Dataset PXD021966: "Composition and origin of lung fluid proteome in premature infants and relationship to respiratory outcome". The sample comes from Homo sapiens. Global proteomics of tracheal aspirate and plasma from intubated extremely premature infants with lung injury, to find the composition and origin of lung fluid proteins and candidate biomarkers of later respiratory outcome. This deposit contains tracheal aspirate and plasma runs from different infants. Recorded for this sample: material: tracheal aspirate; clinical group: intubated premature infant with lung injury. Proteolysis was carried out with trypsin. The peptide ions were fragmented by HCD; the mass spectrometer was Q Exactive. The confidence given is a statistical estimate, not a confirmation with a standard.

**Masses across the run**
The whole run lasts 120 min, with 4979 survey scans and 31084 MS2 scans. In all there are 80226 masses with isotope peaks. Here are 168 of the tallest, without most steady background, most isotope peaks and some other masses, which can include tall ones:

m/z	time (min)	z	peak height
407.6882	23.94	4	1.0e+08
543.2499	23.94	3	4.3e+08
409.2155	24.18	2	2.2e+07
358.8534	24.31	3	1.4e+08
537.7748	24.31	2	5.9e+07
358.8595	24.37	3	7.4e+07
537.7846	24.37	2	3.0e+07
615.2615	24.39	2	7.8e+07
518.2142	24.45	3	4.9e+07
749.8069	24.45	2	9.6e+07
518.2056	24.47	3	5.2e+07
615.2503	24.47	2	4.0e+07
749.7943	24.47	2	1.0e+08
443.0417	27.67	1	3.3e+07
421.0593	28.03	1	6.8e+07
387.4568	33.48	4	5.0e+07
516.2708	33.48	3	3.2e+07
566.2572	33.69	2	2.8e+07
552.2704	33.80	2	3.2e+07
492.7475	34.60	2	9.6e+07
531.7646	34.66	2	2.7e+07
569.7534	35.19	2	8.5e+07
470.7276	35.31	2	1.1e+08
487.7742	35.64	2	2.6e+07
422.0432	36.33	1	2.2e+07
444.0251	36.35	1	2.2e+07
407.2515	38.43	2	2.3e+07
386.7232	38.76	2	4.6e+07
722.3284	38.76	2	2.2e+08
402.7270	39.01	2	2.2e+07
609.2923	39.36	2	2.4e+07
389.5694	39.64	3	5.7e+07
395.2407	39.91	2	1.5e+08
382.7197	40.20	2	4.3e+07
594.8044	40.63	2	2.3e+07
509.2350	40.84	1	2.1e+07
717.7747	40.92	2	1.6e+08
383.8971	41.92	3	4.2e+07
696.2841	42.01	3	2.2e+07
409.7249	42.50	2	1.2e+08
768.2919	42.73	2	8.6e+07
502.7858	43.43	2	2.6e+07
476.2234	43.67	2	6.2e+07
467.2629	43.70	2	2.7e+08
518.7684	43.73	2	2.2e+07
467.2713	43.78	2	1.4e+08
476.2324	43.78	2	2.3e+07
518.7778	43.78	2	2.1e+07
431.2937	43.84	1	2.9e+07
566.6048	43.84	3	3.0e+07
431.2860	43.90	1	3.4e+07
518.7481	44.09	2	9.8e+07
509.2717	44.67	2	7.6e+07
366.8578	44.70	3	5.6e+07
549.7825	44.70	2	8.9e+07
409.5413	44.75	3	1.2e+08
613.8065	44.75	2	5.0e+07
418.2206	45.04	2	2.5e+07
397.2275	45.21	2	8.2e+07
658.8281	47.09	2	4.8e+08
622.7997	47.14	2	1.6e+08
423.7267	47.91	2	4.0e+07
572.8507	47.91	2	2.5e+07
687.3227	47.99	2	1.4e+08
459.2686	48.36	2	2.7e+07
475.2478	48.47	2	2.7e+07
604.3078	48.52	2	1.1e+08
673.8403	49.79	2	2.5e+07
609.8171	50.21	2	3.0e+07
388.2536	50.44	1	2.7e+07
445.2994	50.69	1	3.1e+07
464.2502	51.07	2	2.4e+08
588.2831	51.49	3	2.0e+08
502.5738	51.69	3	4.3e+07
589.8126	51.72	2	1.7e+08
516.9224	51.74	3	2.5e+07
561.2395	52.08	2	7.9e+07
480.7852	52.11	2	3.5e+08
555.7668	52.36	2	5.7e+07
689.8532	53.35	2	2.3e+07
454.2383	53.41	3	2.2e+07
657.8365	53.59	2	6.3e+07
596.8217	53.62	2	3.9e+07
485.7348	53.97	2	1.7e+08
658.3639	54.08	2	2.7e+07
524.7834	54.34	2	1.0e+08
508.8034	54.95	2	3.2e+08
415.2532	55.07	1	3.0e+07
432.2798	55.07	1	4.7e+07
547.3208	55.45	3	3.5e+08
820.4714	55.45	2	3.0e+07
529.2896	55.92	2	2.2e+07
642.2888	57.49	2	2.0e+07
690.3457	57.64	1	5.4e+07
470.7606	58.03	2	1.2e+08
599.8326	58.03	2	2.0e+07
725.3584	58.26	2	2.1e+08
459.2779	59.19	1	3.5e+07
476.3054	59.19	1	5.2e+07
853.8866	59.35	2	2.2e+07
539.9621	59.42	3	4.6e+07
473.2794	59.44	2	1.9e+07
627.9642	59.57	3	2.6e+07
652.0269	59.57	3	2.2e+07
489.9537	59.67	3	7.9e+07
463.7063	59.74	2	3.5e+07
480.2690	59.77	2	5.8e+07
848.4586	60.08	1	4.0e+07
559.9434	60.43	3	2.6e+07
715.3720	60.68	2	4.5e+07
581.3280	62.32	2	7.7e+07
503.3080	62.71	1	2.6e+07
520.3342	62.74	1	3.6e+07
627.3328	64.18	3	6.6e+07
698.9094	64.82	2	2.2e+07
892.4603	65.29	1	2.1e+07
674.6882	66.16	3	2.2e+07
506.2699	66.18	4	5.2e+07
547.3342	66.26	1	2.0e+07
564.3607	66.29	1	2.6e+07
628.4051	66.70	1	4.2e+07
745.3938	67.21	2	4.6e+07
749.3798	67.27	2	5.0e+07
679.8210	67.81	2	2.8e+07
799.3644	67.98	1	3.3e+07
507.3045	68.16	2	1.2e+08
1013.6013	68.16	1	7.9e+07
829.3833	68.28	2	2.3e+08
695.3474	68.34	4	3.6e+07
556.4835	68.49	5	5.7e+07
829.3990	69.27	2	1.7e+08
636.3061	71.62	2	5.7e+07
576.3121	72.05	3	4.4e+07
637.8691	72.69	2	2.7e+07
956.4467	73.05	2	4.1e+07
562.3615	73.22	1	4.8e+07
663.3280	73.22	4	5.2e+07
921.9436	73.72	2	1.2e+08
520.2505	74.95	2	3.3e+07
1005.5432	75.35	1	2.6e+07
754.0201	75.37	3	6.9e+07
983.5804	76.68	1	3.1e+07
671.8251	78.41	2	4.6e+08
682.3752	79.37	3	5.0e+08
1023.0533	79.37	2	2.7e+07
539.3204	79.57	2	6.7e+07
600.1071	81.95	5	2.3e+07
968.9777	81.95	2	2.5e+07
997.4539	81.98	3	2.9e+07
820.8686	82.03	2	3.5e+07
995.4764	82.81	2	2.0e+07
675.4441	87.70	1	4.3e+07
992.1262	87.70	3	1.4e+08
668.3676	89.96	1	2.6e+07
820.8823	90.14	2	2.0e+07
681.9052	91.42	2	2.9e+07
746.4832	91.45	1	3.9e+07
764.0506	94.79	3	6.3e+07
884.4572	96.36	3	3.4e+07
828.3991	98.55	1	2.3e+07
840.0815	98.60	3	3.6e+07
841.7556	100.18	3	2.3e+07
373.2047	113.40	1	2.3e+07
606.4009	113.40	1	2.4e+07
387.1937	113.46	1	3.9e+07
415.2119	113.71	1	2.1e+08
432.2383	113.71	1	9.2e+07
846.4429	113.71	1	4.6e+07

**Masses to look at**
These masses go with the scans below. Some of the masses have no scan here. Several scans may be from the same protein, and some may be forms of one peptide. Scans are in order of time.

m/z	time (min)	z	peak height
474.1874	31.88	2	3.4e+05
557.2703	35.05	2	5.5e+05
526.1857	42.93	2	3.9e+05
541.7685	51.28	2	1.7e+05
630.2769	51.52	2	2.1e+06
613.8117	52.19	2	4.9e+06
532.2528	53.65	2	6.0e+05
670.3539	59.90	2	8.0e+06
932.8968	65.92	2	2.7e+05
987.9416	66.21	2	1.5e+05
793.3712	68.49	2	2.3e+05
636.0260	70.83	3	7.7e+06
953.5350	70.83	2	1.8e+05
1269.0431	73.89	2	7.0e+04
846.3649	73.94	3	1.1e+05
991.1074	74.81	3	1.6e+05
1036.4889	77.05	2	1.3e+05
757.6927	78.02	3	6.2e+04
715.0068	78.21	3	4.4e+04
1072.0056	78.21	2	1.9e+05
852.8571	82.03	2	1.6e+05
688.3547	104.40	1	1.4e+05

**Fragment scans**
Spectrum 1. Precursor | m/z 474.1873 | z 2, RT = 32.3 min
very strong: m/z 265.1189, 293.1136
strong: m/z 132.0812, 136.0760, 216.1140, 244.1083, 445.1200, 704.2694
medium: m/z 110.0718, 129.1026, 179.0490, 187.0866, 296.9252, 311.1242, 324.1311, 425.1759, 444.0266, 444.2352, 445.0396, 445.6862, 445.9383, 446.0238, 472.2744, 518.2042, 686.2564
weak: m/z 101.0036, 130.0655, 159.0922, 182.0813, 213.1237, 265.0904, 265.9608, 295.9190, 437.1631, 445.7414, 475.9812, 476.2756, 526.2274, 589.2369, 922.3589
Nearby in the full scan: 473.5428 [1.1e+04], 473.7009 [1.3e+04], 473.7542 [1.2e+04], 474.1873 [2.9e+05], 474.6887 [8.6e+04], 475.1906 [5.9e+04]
Peak labels: [(110.0718, "immonium H"), (159.0922, "immonium W"), (179.0490, "y1+"), (216.1140, "a2+"), (244.1083, "b2+"), (324.1311, "DAH internal"), (425.1759, "DAHT internal"), (518.2042, "y4+"), (589.2369, "y5+"), (686.2564, "y6-H2O+"), (704.2694, "y6+")]
Candidates:
1) GWDAHTTC[+57.0215] - 0.98

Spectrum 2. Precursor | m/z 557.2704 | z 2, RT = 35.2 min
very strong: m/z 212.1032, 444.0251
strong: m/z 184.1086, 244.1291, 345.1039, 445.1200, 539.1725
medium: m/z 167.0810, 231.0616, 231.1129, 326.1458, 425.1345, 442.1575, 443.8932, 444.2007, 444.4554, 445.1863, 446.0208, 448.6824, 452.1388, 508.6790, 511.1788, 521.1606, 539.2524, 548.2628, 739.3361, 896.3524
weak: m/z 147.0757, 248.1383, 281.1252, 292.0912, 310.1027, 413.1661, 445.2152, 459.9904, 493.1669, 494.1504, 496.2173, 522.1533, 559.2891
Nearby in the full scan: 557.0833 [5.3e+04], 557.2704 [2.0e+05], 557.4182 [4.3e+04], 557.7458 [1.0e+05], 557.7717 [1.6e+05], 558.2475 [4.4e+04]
Peak labels: [(147.0757, "y1+"), (244.1291, "y2+"), (248.1383, "a2+"), (548.2628, "precursor-H2O++"), (739.3361, "y6+")]
Candidates:
1) QFVEQHTPQ - 0.40

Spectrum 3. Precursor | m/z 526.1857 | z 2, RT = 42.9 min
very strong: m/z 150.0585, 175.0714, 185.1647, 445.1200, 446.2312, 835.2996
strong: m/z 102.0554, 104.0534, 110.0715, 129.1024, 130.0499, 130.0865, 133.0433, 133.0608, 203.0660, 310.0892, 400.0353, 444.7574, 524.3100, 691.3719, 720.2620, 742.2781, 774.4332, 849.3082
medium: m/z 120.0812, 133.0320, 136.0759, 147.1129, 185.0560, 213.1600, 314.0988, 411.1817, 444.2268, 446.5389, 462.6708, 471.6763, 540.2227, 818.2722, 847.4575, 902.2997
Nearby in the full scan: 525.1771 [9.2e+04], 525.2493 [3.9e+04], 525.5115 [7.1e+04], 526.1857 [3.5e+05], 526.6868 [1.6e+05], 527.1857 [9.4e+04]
Peak labels: [(102.0554, "immonium E"), (104.0534, "immonium M"), (110.0715, "immonium H"), (133.0433, "immonium C(cam)"), (150.0585, "y1+"), (175.0714, "a2+"), (185.0560, "b2-H2O+"), (203.0660, "b2+"), (310.0892, "y2+"), (314.0988, "b3-H2O+"), (411.1817, "C[+57.0215]HL internal"), (540.2227, "EC[+57.0215]HL internal"), (720.2620, "y5+"), (742.2781, "b6+"), (849.3082, "y6+"), (902.2997, "b7+")]
Candidates:
1) DSEC[+57.0215]HLC[+57.0215]M - 0.95

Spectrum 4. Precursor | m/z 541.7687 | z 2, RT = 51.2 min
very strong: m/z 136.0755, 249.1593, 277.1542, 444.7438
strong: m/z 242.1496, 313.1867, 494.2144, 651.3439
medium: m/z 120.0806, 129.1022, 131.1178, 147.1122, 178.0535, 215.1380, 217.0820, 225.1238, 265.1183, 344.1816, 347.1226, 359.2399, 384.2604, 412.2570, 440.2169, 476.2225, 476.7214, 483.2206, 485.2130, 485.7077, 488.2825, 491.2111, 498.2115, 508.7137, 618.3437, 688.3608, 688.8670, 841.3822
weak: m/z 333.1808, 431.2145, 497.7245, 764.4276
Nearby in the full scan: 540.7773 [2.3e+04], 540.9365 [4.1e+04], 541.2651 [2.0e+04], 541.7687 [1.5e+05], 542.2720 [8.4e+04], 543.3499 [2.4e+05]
Peak labels: [(225.1238, "b2-NH3+"), (242.1496, "b2+"), (344.1816, "y3+"), (431.2145, "y4+"), (476.2225, "b8++"), (476.7214, "b8++ iso1"), (841.3822, "y7+")]
Candidates:
1) LQC[+57.0215]IHSPDL - 0.70

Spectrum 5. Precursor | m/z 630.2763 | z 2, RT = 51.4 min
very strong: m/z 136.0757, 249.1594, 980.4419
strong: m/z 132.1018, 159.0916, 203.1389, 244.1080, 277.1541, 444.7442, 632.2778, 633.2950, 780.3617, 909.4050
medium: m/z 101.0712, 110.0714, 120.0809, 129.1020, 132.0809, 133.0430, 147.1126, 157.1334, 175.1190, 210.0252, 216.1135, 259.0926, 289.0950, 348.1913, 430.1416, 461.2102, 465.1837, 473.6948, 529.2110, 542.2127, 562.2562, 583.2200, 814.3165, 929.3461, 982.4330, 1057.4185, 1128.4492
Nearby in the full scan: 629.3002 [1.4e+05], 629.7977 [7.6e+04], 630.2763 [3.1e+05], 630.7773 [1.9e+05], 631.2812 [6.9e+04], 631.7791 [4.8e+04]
Peak labels: [(101.0712, "immonium Q"), (110.0714, "immonium H"), (132.1018, "y1+"), (133.0430, "immonium C(cam)"), (159.0916, "immonium W"), (203.1389, "y2+"), (216.1135, "a2+"), (244.1080, "b2+"), (465.1837, "b8++"), (529.2110, "b9++"), (1057.4185, "b9+"), (1128.4492, "b10+")]
Candidates:
1) GWDAHTTC[+57.0215]QAL - 0.65

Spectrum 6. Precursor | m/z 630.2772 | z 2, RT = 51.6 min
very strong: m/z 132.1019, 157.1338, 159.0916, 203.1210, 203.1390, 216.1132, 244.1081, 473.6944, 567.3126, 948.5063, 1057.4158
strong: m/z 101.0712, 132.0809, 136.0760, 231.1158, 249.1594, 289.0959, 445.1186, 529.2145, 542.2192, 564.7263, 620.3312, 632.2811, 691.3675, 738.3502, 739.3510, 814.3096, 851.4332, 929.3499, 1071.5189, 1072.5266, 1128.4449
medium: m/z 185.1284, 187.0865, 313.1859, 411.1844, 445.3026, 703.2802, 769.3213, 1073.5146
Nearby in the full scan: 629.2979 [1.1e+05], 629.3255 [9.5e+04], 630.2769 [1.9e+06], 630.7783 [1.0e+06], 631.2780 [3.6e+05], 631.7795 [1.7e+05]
Peak labels: [(101.0712, "immonium Q"), (132.1019, "y1+"), (159.0916, "immonium W"), (185.1284, "y2-H2O+"), (203.1390, "y2+"), (216.1132, "a2+"), (244.1081, "b2+"), (313.1859, "y3-H2O+"), (529.2145, "b9++"), (564.7263, "b10++"), (769.3213, "b7+"), (929.3499, "b8+"), (1057.4158, "b9+"), (1128.4449, "b10+")]
Candidates:
1) GWDAHTTC[+57.0215]QAL - 0.99

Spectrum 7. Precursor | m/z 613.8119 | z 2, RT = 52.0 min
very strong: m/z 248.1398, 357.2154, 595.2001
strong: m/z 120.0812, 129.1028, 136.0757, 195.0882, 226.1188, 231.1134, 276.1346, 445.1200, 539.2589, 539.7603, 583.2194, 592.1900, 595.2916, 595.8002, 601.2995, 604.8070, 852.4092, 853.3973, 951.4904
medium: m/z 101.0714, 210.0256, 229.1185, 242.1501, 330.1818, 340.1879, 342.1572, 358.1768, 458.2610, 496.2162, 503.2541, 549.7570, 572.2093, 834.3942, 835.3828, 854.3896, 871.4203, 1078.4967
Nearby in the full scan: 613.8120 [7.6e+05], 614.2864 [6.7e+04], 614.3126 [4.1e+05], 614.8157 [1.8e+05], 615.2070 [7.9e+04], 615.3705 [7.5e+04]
Peak labels: [(101.0714, "a1+"), (120.0812, "immonium F"), (226.1188, "PQ internal"), (229.1185, "VE internal"), (242.1501, "y2-H2O+"), (248.1398, "a2+"), (276.1346, "b2+"), (340.1879, "y3-NH3+"), (357.2154, "y3+"), (358.1768, "b3-NH3+"), (458.2610, "y4+"), (496.2162, "EQHT internal"), (539.2589, "b9-H2O++"), (539.7603, "b9-H2O++ iso1"), (604.8070, "precursor-H2O++"), (951.4904, "y8+"), (1078.4967, "b9-NH3+")]
Candidates:
1) QFVEQHTPQL - 0.80

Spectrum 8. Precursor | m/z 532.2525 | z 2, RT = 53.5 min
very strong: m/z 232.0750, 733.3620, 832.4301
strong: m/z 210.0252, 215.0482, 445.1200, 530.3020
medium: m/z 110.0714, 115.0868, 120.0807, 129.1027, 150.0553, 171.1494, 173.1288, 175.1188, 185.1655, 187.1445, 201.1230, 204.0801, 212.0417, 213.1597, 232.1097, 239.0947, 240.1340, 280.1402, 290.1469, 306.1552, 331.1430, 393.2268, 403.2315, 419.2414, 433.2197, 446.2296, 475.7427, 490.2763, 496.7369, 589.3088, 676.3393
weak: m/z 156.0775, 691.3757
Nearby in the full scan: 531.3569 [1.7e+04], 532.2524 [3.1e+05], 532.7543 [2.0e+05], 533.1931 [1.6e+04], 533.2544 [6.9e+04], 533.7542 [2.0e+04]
Peak labels: [(175.1188, "y1+"), (204.0801, "a2+"), (232.0750, "b2+"), (290.1469, "y2+"), (331.1430, "b3+"), (403.2315, "y3+"), (496.7369, "y8++"), (589.3088, "y4+"), (676.3393, "y5+"), (733.3620, "y6+"), (832.4301, "y7+")]
Candidates:
1) AC[+57.0215]VGSWLDR - 0.99

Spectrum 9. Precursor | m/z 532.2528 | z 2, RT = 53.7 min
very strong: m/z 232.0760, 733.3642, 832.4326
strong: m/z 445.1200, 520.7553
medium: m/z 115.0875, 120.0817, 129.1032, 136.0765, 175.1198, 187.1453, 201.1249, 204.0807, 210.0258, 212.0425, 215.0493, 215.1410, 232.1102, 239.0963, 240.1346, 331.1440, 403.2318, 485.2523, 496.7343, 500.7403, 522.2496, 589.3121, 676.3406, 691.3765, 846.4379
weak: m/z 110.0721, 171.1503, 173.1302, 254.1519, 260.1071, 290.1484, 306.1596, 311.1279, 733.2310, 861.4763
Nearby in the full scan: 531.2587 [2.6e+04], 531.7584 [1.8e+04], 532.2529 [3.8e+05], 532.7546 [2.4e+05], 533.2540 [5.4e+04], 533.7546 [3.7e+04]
Same precursor as scan 8 and at about the same time. Shared peaks include that scan's y1+, y2+, y3+, y4+, y5+, y6+, y7+ and y8++.
Peak labels: [(175.1198, "y1+"), (204.0807, "a2+"), (232.0760, "b2+"), (232.1102, "C[+57.0215]V-CO internal"), (260.1071, "C[+57.0215]V internal"), (290.1484, "y2+"), (331.1440, "b3+"), (403.2318, "y3+"), (496.7343, "y8++"), (589.3121, "y4+"), (676.3406, "y5+"), (733.3642, "y6+"), (832.4326, "y7+")]
Candidates:
1) AC[+57.0215]VGSWLDR - 0.99

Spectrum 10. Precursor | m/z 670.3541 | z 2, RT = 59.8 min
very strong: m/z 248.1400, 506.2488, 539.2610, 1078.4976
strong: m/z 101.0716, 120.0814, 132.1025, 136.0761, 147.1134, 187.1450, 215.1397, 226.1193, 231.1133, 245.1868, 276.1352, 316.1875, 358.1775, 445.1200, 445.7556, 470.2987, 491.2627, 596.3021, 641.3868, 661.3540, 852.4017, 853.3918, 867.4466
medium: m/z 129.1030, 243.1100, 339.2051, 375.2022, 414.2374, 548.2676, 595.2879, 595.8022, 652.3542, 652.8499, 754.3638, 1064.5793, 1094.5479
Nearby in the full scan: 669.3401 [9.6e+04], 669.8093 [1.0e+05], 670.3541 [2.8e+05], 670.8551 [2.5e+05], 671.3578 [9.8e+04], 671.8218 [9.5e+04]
Peak labels: [(101.0716, "a1+"), (120.0814, "immonium F"), (132.1025, "y1+"), (226.1193, "PQ internal"), (245.1868, "y2+"), (248.1400, "a2+"), (276.1352, "b2+"), (339.2051, "PQL internal"), (358.1775, "b3-NH3+"), (375.2022, "b3+"), (470.2987, "y4+"), (539.2610, "b9-H2O++"), (548.2676, "b9++"), (595.8022, "b10-H2O++"), (596.3021, "b10-H2O++ iso1"), (661.3540, "precursor-H2O++"), (852.4017, "b7-H2O+"), (853.3918, "b7-NH3+"), (1064.5793, "y9+"), (1078.4976, "b9-NH3+")]
Candidates:
1) QFVEQHTPQLL - 0.99

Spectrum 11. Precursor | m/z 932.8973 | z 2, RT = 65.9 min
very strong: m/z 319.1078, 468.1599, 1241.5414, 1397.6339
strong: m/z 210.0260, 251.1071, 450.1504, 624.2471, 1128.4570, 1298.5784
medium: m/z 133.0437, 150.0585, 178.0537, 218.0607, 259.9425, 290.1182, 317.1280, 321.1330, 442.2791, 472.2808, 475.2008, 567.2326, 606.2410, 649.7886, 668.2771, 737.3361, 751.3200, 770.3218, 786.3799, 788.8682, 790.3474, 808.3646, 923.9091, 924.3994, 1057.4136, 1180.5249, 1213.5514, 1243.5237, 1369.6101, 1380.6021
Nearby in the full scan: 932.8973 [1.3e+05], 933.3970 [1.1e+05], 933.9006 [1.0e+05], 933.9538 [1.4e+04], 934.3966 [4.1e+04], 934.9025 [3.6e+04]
Against scan 6, the neutral mass is about 605.24 Da heavier. Recurring here: scan 6's b9+ and b10+. Shifted by that mass: scan 6's y1+ to 737.3361 (y7+ here), y2+ to 808.3646 (y8+ here).
Peak labels: [(133.0437, "immonium C(cam)"), (150.0585, "y1+"), (218.0607, "C[+57.0215]G internal"), (251.1071, "y2+"), (290.1182, "y3-H2O+"), (317.1280, "GVC[+57.0215] internal"), (319.1078, "C[+57.0215]GT internal"), (450.1504, "y4-H2O+"), (468.1599, "y4+"), (567.2326, "b5+"), (606.2410, "y6-H2O+"), (624.2471, "y6+"), (649.7886, "b12++"), (668.2771, "b6+"), (737.3361, "y7+"), (751.3200, "b7-H2O+"), (770.3218, "b14-H2O++"), (808.3646, "y8+"), (1057.4136, "b9+"), (1128.4570, "b10+"), (1213.5514, "a11+"), (1241.5414, "b11+"), (1298.5784, "b12+"), (1380.6021, "b13-NH3+"), (1397.6339, "b13+")]
Candidates:
1) GWDAHTTC[+57.0215]QALGVC[+57.0215]GTM - 0.99

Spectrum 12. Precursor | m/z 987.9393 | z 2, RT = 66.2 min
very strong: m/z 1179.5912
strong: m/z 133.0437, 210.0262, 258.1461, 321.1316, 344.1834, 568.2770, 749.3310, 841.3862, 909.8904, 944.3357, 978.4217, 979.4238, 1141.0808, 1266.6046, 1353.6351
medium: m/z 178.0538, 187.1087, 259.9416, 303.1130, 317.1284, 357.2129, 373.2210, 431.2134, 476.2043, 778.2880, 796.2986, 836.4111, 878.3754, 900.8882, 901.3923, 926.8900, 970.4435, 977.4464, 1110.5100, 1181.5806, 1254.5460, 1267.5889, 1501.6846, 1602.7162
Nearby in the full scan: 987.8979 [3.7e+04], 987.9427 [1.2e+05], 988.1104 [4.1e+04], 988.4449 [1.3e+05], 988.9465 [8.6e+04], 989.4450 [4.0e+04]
Peak labels: [(133.0437, "immonium C(cam)"), (317.1284, "b3+"), (344.1834, "y3+"), (431.2134, "y4+"), (568.2770, "y5+"), (778.2880, "b8-H2O+"), (796.2986, "b8+"), (841.3862, "y7+"), (900.8882, "y16-H2O++"), (901.3923, "y16-NH3++"), (909.8904, "y16++"), (979.4238, "precursor-NH3++"), (1179.5912, "y10+"), (1266.6046, "y11+"), (1353.6351, "y12+")]
Candidates:
1) GVC[+57.0215]GTM[+15.9949]SSPLQC[+57.0215]IHSPDL - 0.99

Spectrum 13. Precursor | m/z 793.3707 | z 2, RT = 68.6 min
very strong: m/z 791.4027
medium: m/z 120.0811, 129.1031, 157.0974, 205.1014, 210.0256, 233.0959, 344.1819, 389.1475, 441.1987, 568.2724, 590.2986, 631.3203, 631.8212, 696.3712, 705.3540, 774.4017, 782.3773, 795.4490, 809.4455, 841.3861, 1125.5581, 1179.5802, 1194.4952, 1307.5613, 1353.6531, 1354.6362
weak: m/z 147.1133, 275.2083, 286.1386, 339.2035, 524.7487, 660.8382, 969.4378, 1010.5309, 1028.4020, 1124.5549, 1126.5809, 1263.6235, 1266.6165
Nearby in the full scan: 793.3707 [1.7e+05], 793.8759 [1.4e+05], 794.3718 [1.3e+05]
Against scan 12, the neutral mass is about 389.14 Da lighter. Recurring here: that scan's y3+, y5+, y7+, y10+, y11+ and y12+.
Peak labels: [(205.1014, "a2+"), (233.0959, "b2+"), (339.2035, "PLQ internal"), (344.1819, "y3+"), (389.1475, "b4-H2O+"), (568.2724, "y5+"), (590.2986, "y10++"), (841.3861, "y7+"), (969.4378, "y8+"), (1179.5802, "y10+"), (1266.6165, "y11+"), (1353.6531, "y12+")]
Candidates:
1) TMSSPLQC[+57.0215]IHSPDL - 0.99

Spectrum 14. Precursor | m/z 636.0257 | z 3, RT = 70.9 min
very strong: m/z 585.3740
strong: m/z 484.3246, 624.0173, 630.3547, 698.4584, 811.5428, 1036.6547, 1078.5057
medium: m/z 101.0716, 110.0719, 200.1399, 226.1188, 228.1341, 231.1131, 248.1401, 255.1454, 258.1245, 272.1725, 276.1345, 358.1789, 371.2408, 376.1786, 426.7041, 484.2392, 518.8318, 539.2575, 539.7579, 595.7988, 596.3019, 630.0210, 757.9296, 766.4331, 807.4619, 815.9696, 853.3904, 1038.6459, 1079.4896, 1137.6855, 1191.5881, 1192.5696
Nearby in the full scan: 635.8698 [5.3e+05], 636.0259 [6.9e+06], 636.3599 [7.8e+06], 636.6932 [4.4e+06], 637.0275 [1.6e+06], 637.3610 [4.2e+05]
Against scan 10, the neutral mass is about 566.36 Da heavier. Shared peaks include scan 10's b2+. Moved by the same mass: that scan's y1+ to 698.4584 (y6+ here), y2+ to 811.5428 (y7+ here), y4+ to 1036.6547 (y9+ here).
Peak labels: [(101.0716, "a1+"), (110.0719, "immonium H"), (226.1188, "PQ internal"), (248.1401, "a2+"), (255.1454, "y2-NH3+"), (258.1245, "b2-H2O+"), (272.1725, "y2+"), (276.1345, "b2+"), (358.1789, "b3-NH3+"), (371.2408, "y3+"), (376.1786, "b6-H2O++"), (426.7041, "b7-H2O++"), (484.2392, "b8++"), (484.3246, "y4+"), (518.8318, "y9++"), (539.2575, "b9-H2O++"), (539.7579, "b9-NH3++"), (585.3740, "y5+"), (595.7988, "b10-H2O++"), (630.0210, "precursor-H2O+++"), (630.3547, "precursor-NH3+++"), (698.4584, "y6+"), (766.4331, "y13++"), (807.4619, "y14-NH3++"), (811.5428, "y7+"), (815.9696, "y14++"), (853.3904, "b7-NH3+"), (1036.6547, "y9+"), (1078.5057, "b9-NH3+"), (1191.5881, "b10-NH3+")]
Candidates:
1) QFVEQHTPQLLTLVPR - 0.99

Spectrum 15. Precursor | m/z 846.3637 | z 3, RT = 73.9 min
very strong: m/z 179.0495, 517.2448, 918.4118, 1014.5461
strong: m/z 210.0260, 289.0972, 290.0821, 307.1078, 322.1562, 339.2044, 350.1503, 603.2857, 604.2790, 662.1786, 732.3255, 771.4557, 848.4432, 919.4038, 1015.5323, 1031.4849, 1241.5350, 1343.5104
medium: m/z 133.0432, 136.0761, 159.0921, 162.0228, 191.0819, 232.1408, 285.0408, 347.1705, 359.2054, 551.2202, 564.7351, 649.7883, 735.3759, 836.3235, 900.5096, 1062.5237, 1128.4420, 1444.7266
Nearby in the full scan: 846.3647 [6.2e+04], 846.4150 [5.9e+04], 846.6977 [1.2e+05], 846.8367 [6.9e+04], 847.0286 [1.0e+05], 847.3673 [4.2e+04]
Compared with scan 11, the neutral mass is about 672.29 Da heavier. The peaks in common include scan 11's b10+, b11+ and b12++.
Peak labels: [(133.0432, "immonium C(cam)"), (159.0921, "immonium W"), (179.0495, "y1+"), (289.0972, "y2-H2O+"), (290.0821, "y2-NH3+"), (307.1078, "y2+"), (339.2044, "PLQ internal"), (517.2448, "y4+"), (564.7351, "b10++"), (604.2790, "y5+"), (649.7883, "b12++"), (1128.4420, "b10+"), (1241.5350, "b11+")]
Candidates:
1) GWDAHTTC[+57.0215]QALGVC[+57.0215]GTMSSPLQC[+57.0215] - 0.90

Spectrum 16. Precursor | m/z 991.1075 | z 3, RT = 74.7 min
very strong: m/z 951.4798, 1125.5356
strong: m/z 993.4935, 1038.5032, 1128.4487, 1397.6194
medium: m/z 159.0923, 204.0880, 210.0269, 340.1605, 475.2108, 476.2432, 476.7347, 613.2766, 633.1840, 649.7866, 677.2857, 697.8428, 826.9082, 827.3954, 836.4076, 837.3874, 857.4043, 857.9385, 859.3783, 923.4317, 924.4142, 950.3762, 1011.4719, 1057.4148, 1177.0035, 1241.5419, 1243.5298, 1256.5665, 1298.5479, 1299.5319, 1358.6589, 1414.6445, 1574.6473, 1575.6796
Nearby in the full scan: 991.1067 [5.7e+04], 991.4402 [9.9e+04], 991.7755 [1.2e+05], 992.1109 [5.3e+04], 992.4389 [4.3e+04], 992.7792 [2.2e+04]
Relative to scan 15, this peptide measures about 434.23 Da heavier. Recurring here: that scan's b10+, b11+ and b12++. Shifted by that mass: scan 15's y1+ to 613.2766 (y5+ here), y4+ to 951.4798 (y8+ here), y5+ to 1038.5032 (y9+ here).
Peak labels: [(159.0923, "immonium W"), (340.1605, "y3+"), (476.2432, "y8++"), (613.2766, "y5+"), (649.7866, "b12++"), (836.4076, "y7-H2O+"), (837.3874, "y15++"), (951.4798, "y8+"), (1038.5032, "y9+"), (1057.4148, "b9+"), (1125.5356, "y10+"), (1128.4487, "b10+"), (1241.5419, "b11+"), (1256.5665, "y11+"), (1298.5479, "b12+"), (1397.6194, "b13+"), (1414.6445, "y13+"), (1574.6473, "y14+")]
Candidates:
1) GWDAHTTC[+57.0215]QALGVC[+57.0215]GTMSSPLQC[+57.0215]IHSP - 0.90

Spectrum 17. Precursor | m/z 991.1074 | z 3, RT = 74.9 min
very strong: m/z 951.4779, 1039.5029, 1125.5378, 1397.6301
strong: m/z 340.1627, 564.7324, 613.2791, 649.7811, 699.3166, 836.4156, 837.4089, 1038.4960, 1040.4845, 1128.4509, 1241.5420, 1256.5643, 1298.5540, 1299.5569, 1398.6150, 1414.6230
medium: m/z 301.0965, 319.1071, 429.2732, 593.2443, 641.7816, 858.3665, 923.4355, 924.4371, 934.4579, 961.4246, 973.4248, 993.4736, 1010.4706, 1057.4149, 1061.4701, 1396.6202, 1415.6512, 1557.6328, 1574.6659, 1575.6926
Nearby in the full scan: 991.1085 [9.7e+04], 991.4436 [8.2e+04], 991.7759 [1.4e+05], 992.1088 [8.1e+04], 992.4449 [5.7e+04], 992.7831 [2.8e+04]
The same precursor as scan 16 and at about the same time. Shared peaks include that scan's y3+, y5+, y8+, y9+, y10+, y11+, y13+ and y14+.
Peak labels: [(301.0965, "C[+57.0215]GT-H2O internal"), (319.1071, "C[+57.0215]GT internal"), (340.1627, "y3+"), (564.7324, "b10++"), (613.2791, "y5+"), (649.7811, "b12++"), (699.3166, "b13++"), (836.4156, "y7-H2O+"), (837.4089, "y7-NH3+"), (858.3665, "b16++"), (934.4579, "y8-NH3+"), (951.4779, "y8+"), (1038.4960, "y9+"), (1057.4149, "b9+"), (1125.5378, "y10+"), (1128.4509, "b10+"), (1241.5420, "b11+"), (1256.5643, "y11+"), (1298.5540, "b12+"), (1299.5569, "b12+ iso1"), (1396.6202, "y13-H2O+"), (1397.6301, "b13+"), (1414.6230, "y13+"), (1557.6328, "b14+"), (1574.6659, "y14+")]
Candidates:
1) GWDAHTTC[+57.0215]QALGVC[+57.0215]GTMSSPLQC[+57.0215]IHSP - 0.90

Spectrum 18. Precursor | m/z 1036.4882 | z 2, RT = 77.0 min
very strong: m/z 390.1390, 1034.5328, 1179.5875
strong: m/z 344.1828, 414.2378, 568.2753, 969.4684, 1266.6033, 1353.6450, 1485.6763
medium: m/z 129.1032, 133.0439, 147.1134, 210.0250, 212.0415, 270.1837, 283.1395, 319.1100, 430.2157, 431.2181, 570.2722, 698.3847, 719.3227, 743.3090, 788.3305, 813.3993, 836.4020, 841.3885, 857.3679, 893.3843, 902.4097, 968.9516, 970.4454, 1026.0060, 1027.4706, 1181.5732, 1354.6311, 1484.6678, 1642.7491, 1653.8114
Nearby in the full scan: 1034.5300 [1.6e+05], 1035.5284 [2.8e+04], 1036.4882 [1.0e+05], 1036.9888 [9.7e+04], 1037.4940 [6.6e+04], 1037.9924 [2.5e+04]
Compared with scan 13, this peptide measures about 486.23 Da heavier. The peaks in common include scan 13's y3+, y5+, y7+, y10+, y11+ and y12+. Shifted by that mass: that scan's b2+ to 719.3227 (b7+ here).
Peak labels: [(133.0439, "immonium C(cam)"), (270.1837, "b3+"), (319.1100, "C[+57.0215]GT internal"), (344.1828, "y3+"), (430.2157, "b4+"), (431.2181, "y4+"), (568.2753, "y5+"), (570.2722, "b6-H2O+"), (719.3227, "b7+"), (788.3305, "b8-H2O+"), (841.3885, "y7+"), (893.3843, "b9+"), (1027.4706, "precursor-H2O++"), (1179.5875, "y10+"), (1266.6033, "y11+"), (1353.6450, "y12+"), (1484.6678, "y13+"), (1485.6763, "y13+ iso1"), (1642.7491, "y15+")]
Candidates:
1) LGVC[+57.0215]GTMSSPLQC[+57.0215]IHSPDL - 0.99

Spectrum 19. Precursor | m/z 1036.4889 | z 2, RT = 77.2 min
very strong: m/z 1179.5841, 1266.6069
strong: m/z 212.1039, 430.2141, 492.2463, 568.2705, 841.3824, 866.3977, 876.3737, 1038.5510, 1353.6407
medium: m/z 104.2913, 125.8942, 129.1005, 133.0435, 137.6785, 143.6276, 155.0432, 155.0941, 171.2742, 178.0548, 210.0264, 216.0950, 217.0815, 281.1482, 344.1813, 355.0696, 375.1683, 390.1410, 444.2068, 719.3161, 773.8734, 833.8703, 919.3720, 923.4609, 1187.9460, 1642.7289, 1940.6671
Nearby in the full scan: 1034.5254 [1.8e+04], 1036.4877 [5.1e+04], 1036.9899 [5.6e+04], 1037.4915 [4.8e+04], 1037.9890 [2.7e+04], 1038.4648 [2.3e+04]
Same precursor as scan 18 and at about the same time. The peaks in common include that scan's b7+, y3+, y5+, y7+, y10+, y11+, y12+ and y15+.
Peak labels: [(133.0435, "immonium C(cam)"), (344.1813, "y3+"), (430.2141, "b4+"), (568.2705, "y5+"), (719.3161, "b7+"), (841.3824, "y7+"), (1179.5841, "y10+"), (1266.6069, "y11+"), (1353.6407, "y12+"), (1642.7289, "y15+")]
Candidates:
1) LGVC[+57.0215]GTMSSPLQC[+57.0215]IHSPDL - 0.90

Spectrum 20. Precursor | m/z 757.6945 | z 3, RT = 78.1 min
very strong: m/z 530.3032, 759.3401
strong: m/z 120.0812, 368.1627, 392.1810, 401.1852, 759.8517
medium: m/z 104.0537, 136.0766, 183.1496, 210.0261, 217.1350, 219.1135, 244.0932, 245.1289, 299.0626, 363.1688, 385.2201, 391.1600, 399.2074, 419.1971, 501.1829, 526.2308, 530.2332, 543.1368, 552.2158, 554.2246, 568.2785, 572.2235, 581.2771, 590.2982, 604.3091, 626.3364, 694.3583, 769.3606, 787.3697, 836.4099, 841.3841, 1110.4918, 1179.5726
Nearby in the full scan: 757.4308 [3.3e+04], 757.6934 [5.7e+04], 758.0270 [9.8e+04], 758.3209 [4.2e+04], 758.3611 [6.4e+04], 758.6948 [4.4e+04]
Compared with scan 19, this peptide measures about 199.10 Da heavier. Recurring here: scan 19's y5+, y7+ and y10+.
Peak labels: [(104.0537, "immonium M"), (568.2785, "y5+"), (590.2982, "y10++"), (769.3606, "b8-H2O+"), (787.3697, "b8+"), (841.3841, "y7+"), (1179.5726, "y10+")]
Candidates:
1) QALGVC[+57.0215]GTMSSPLQC[+57.0215]IHSPDL - 0.60

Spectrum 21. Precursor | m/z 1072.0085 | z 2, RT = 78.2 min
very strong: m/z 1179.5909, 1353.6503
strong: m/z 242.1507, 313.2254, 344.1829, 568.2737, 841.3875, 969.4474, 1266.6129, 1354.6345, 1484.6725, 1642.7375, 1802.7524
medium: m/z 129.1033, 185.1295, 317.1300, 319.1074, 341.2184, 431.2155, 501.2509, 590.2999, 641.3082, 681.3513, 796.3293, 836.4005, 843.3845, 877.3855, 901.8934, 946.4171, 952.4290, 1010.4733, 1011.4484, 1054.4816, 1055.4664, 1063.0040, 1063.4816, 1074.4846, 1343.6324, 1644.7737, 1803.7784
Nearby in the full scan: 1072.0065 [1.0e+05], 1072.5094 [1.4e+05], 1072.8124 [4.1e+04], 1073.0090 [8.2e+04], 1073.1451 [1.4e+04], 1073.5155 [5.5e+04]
Compared with scan 19, the neutral mass is about 71.04 Da heavier. The peaks in common include that scan's y3+, y5+, y7+, y10+, y11+, y12+ and y15+. Moved by the same mass: that scan's b4+ to 501.2509 (b5+ here).
Peak labels: [(185.1295, "b2+"), (242.1507, "b3+"), (313.2254, "a4+"), (317.1300, "GVC[+57.0215] internal"), (319.1074, "C[+57.0215]GT internal"), (341.2184, "b4+"), (344.1829, "y3+"), (431.2155, "y4+"), (501.2509, "b5+"), (568.2737, "y5+"), (590.2999, "y10++"), (641.3082, "b7-H2O+"), (681.3513, "y6+"), (841.3875, "y7+"), (877.3855, "b9+"), (901.8934, "y16++"), (946.4171, "b10-H2O+"), (952.4290, "y8-NH3+"), (969.4474, "y8+"), (1063.0040, "precursor-H2O++"), (1063.4816, "precursor-NH3++"), (1179.5909, "y10+"), (1266.6129, "y11+"), (1353.6503, "y12+"), (1484.6725, "y13+"), (1642.7375, "y15+")]
Candidates:
1) ALGVC[+57.0215]GTMSSPLQC[+57.0215]IHSPDL - 0.99

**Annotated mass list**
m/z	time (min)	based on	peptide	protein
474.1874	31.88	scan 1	GWDAHTTC[+57.0215]	SFTPB
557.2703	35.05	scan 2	QFVEQHTPQ (only a guess)	SFTPB, if the peptide is right
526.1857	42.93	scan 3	DSEC[+57.0215]HLC[+57.0215]M	SFTPB
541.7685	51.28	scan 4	LQC[+57.0215]IHSPDL (uncertain)	SFTPB, if the peptide is right
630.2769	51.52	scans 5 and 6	GWDAHTTC[+57.0215]QAL	SFTPB
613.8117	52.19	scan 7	QFVEQHTPQL (uncertain)	SFTPB, if the peptide is right
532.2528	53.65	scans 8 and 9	AC[+57.0215]VGSWLDR	SFTPB
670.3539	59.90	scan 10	QFVEQHTPQLL	SFTPB
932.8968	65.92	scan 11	GWDAHTTC[+57.0215]QALGVC[+57.0215]GTM	SFTPB
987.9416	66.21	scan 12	GVC[+57.0215]GTM[+15.9949]SSPLQC[+57.0215]IHSPDL	SFTPB
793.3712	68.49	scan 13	TMSSPLQC[+57.0215]IHSPDL	SFTPB
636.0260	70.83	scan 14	QFVEQHTPQLLTLVPR	SFTPB
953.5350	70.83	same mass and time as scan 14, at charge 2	QFVEQHTPQLLTLVPR	SFTPB
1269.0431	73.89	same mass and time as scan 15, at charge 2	GWDAHTTC[+57.0215]QALGVC[+57.0215]GTMSSPLQC[+57.0215]	SFTPB
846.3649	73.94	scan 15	GWDAHTTC[+57.0215]QALGVC[+57.0215]GTMSSPLQC[+57.0215]	SFTPB
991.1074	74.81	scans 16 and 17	GWDAHTTC[+57.0215]QALGVC[+57.0215]GTMSSPLQC[+57.0215]IHSP	SFTPB
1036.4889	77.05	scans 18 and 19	LGVC[+57.0215]GTMSSPLQC[+57.0215]IHSPDL	SFTPB
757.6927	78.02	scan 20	QALGVC[+57.0215]GTMSSPLQC[+57.0215]IHSPDL (uncertain)	SFTPB, if the peptide is right
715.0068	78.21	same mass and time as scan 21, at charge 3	ALGVC[+57.0215]GTMSSPLQC[+57.0215]IHSPDL	SFTPB
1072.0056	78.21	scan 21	ALGVC[+57.0215]GTMSSPLQC[+57.0215]IHSPDL	SFTPB
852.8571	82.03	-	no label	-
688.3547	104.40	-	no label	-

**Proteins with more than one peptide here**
- Scans 1, 3, 6, 8, 9, 10, 11, 12, 13, 14, 15, 16, 17, 18, 19 and 21: 13 peptides of Pulmonary surfactant-associated protein B (SFTPB, P07988). These scans cover residues 296-303, 324-332 and 337-381 of its 381 residues. Scans 2, 4, 5, 7 and 20 may belong here too.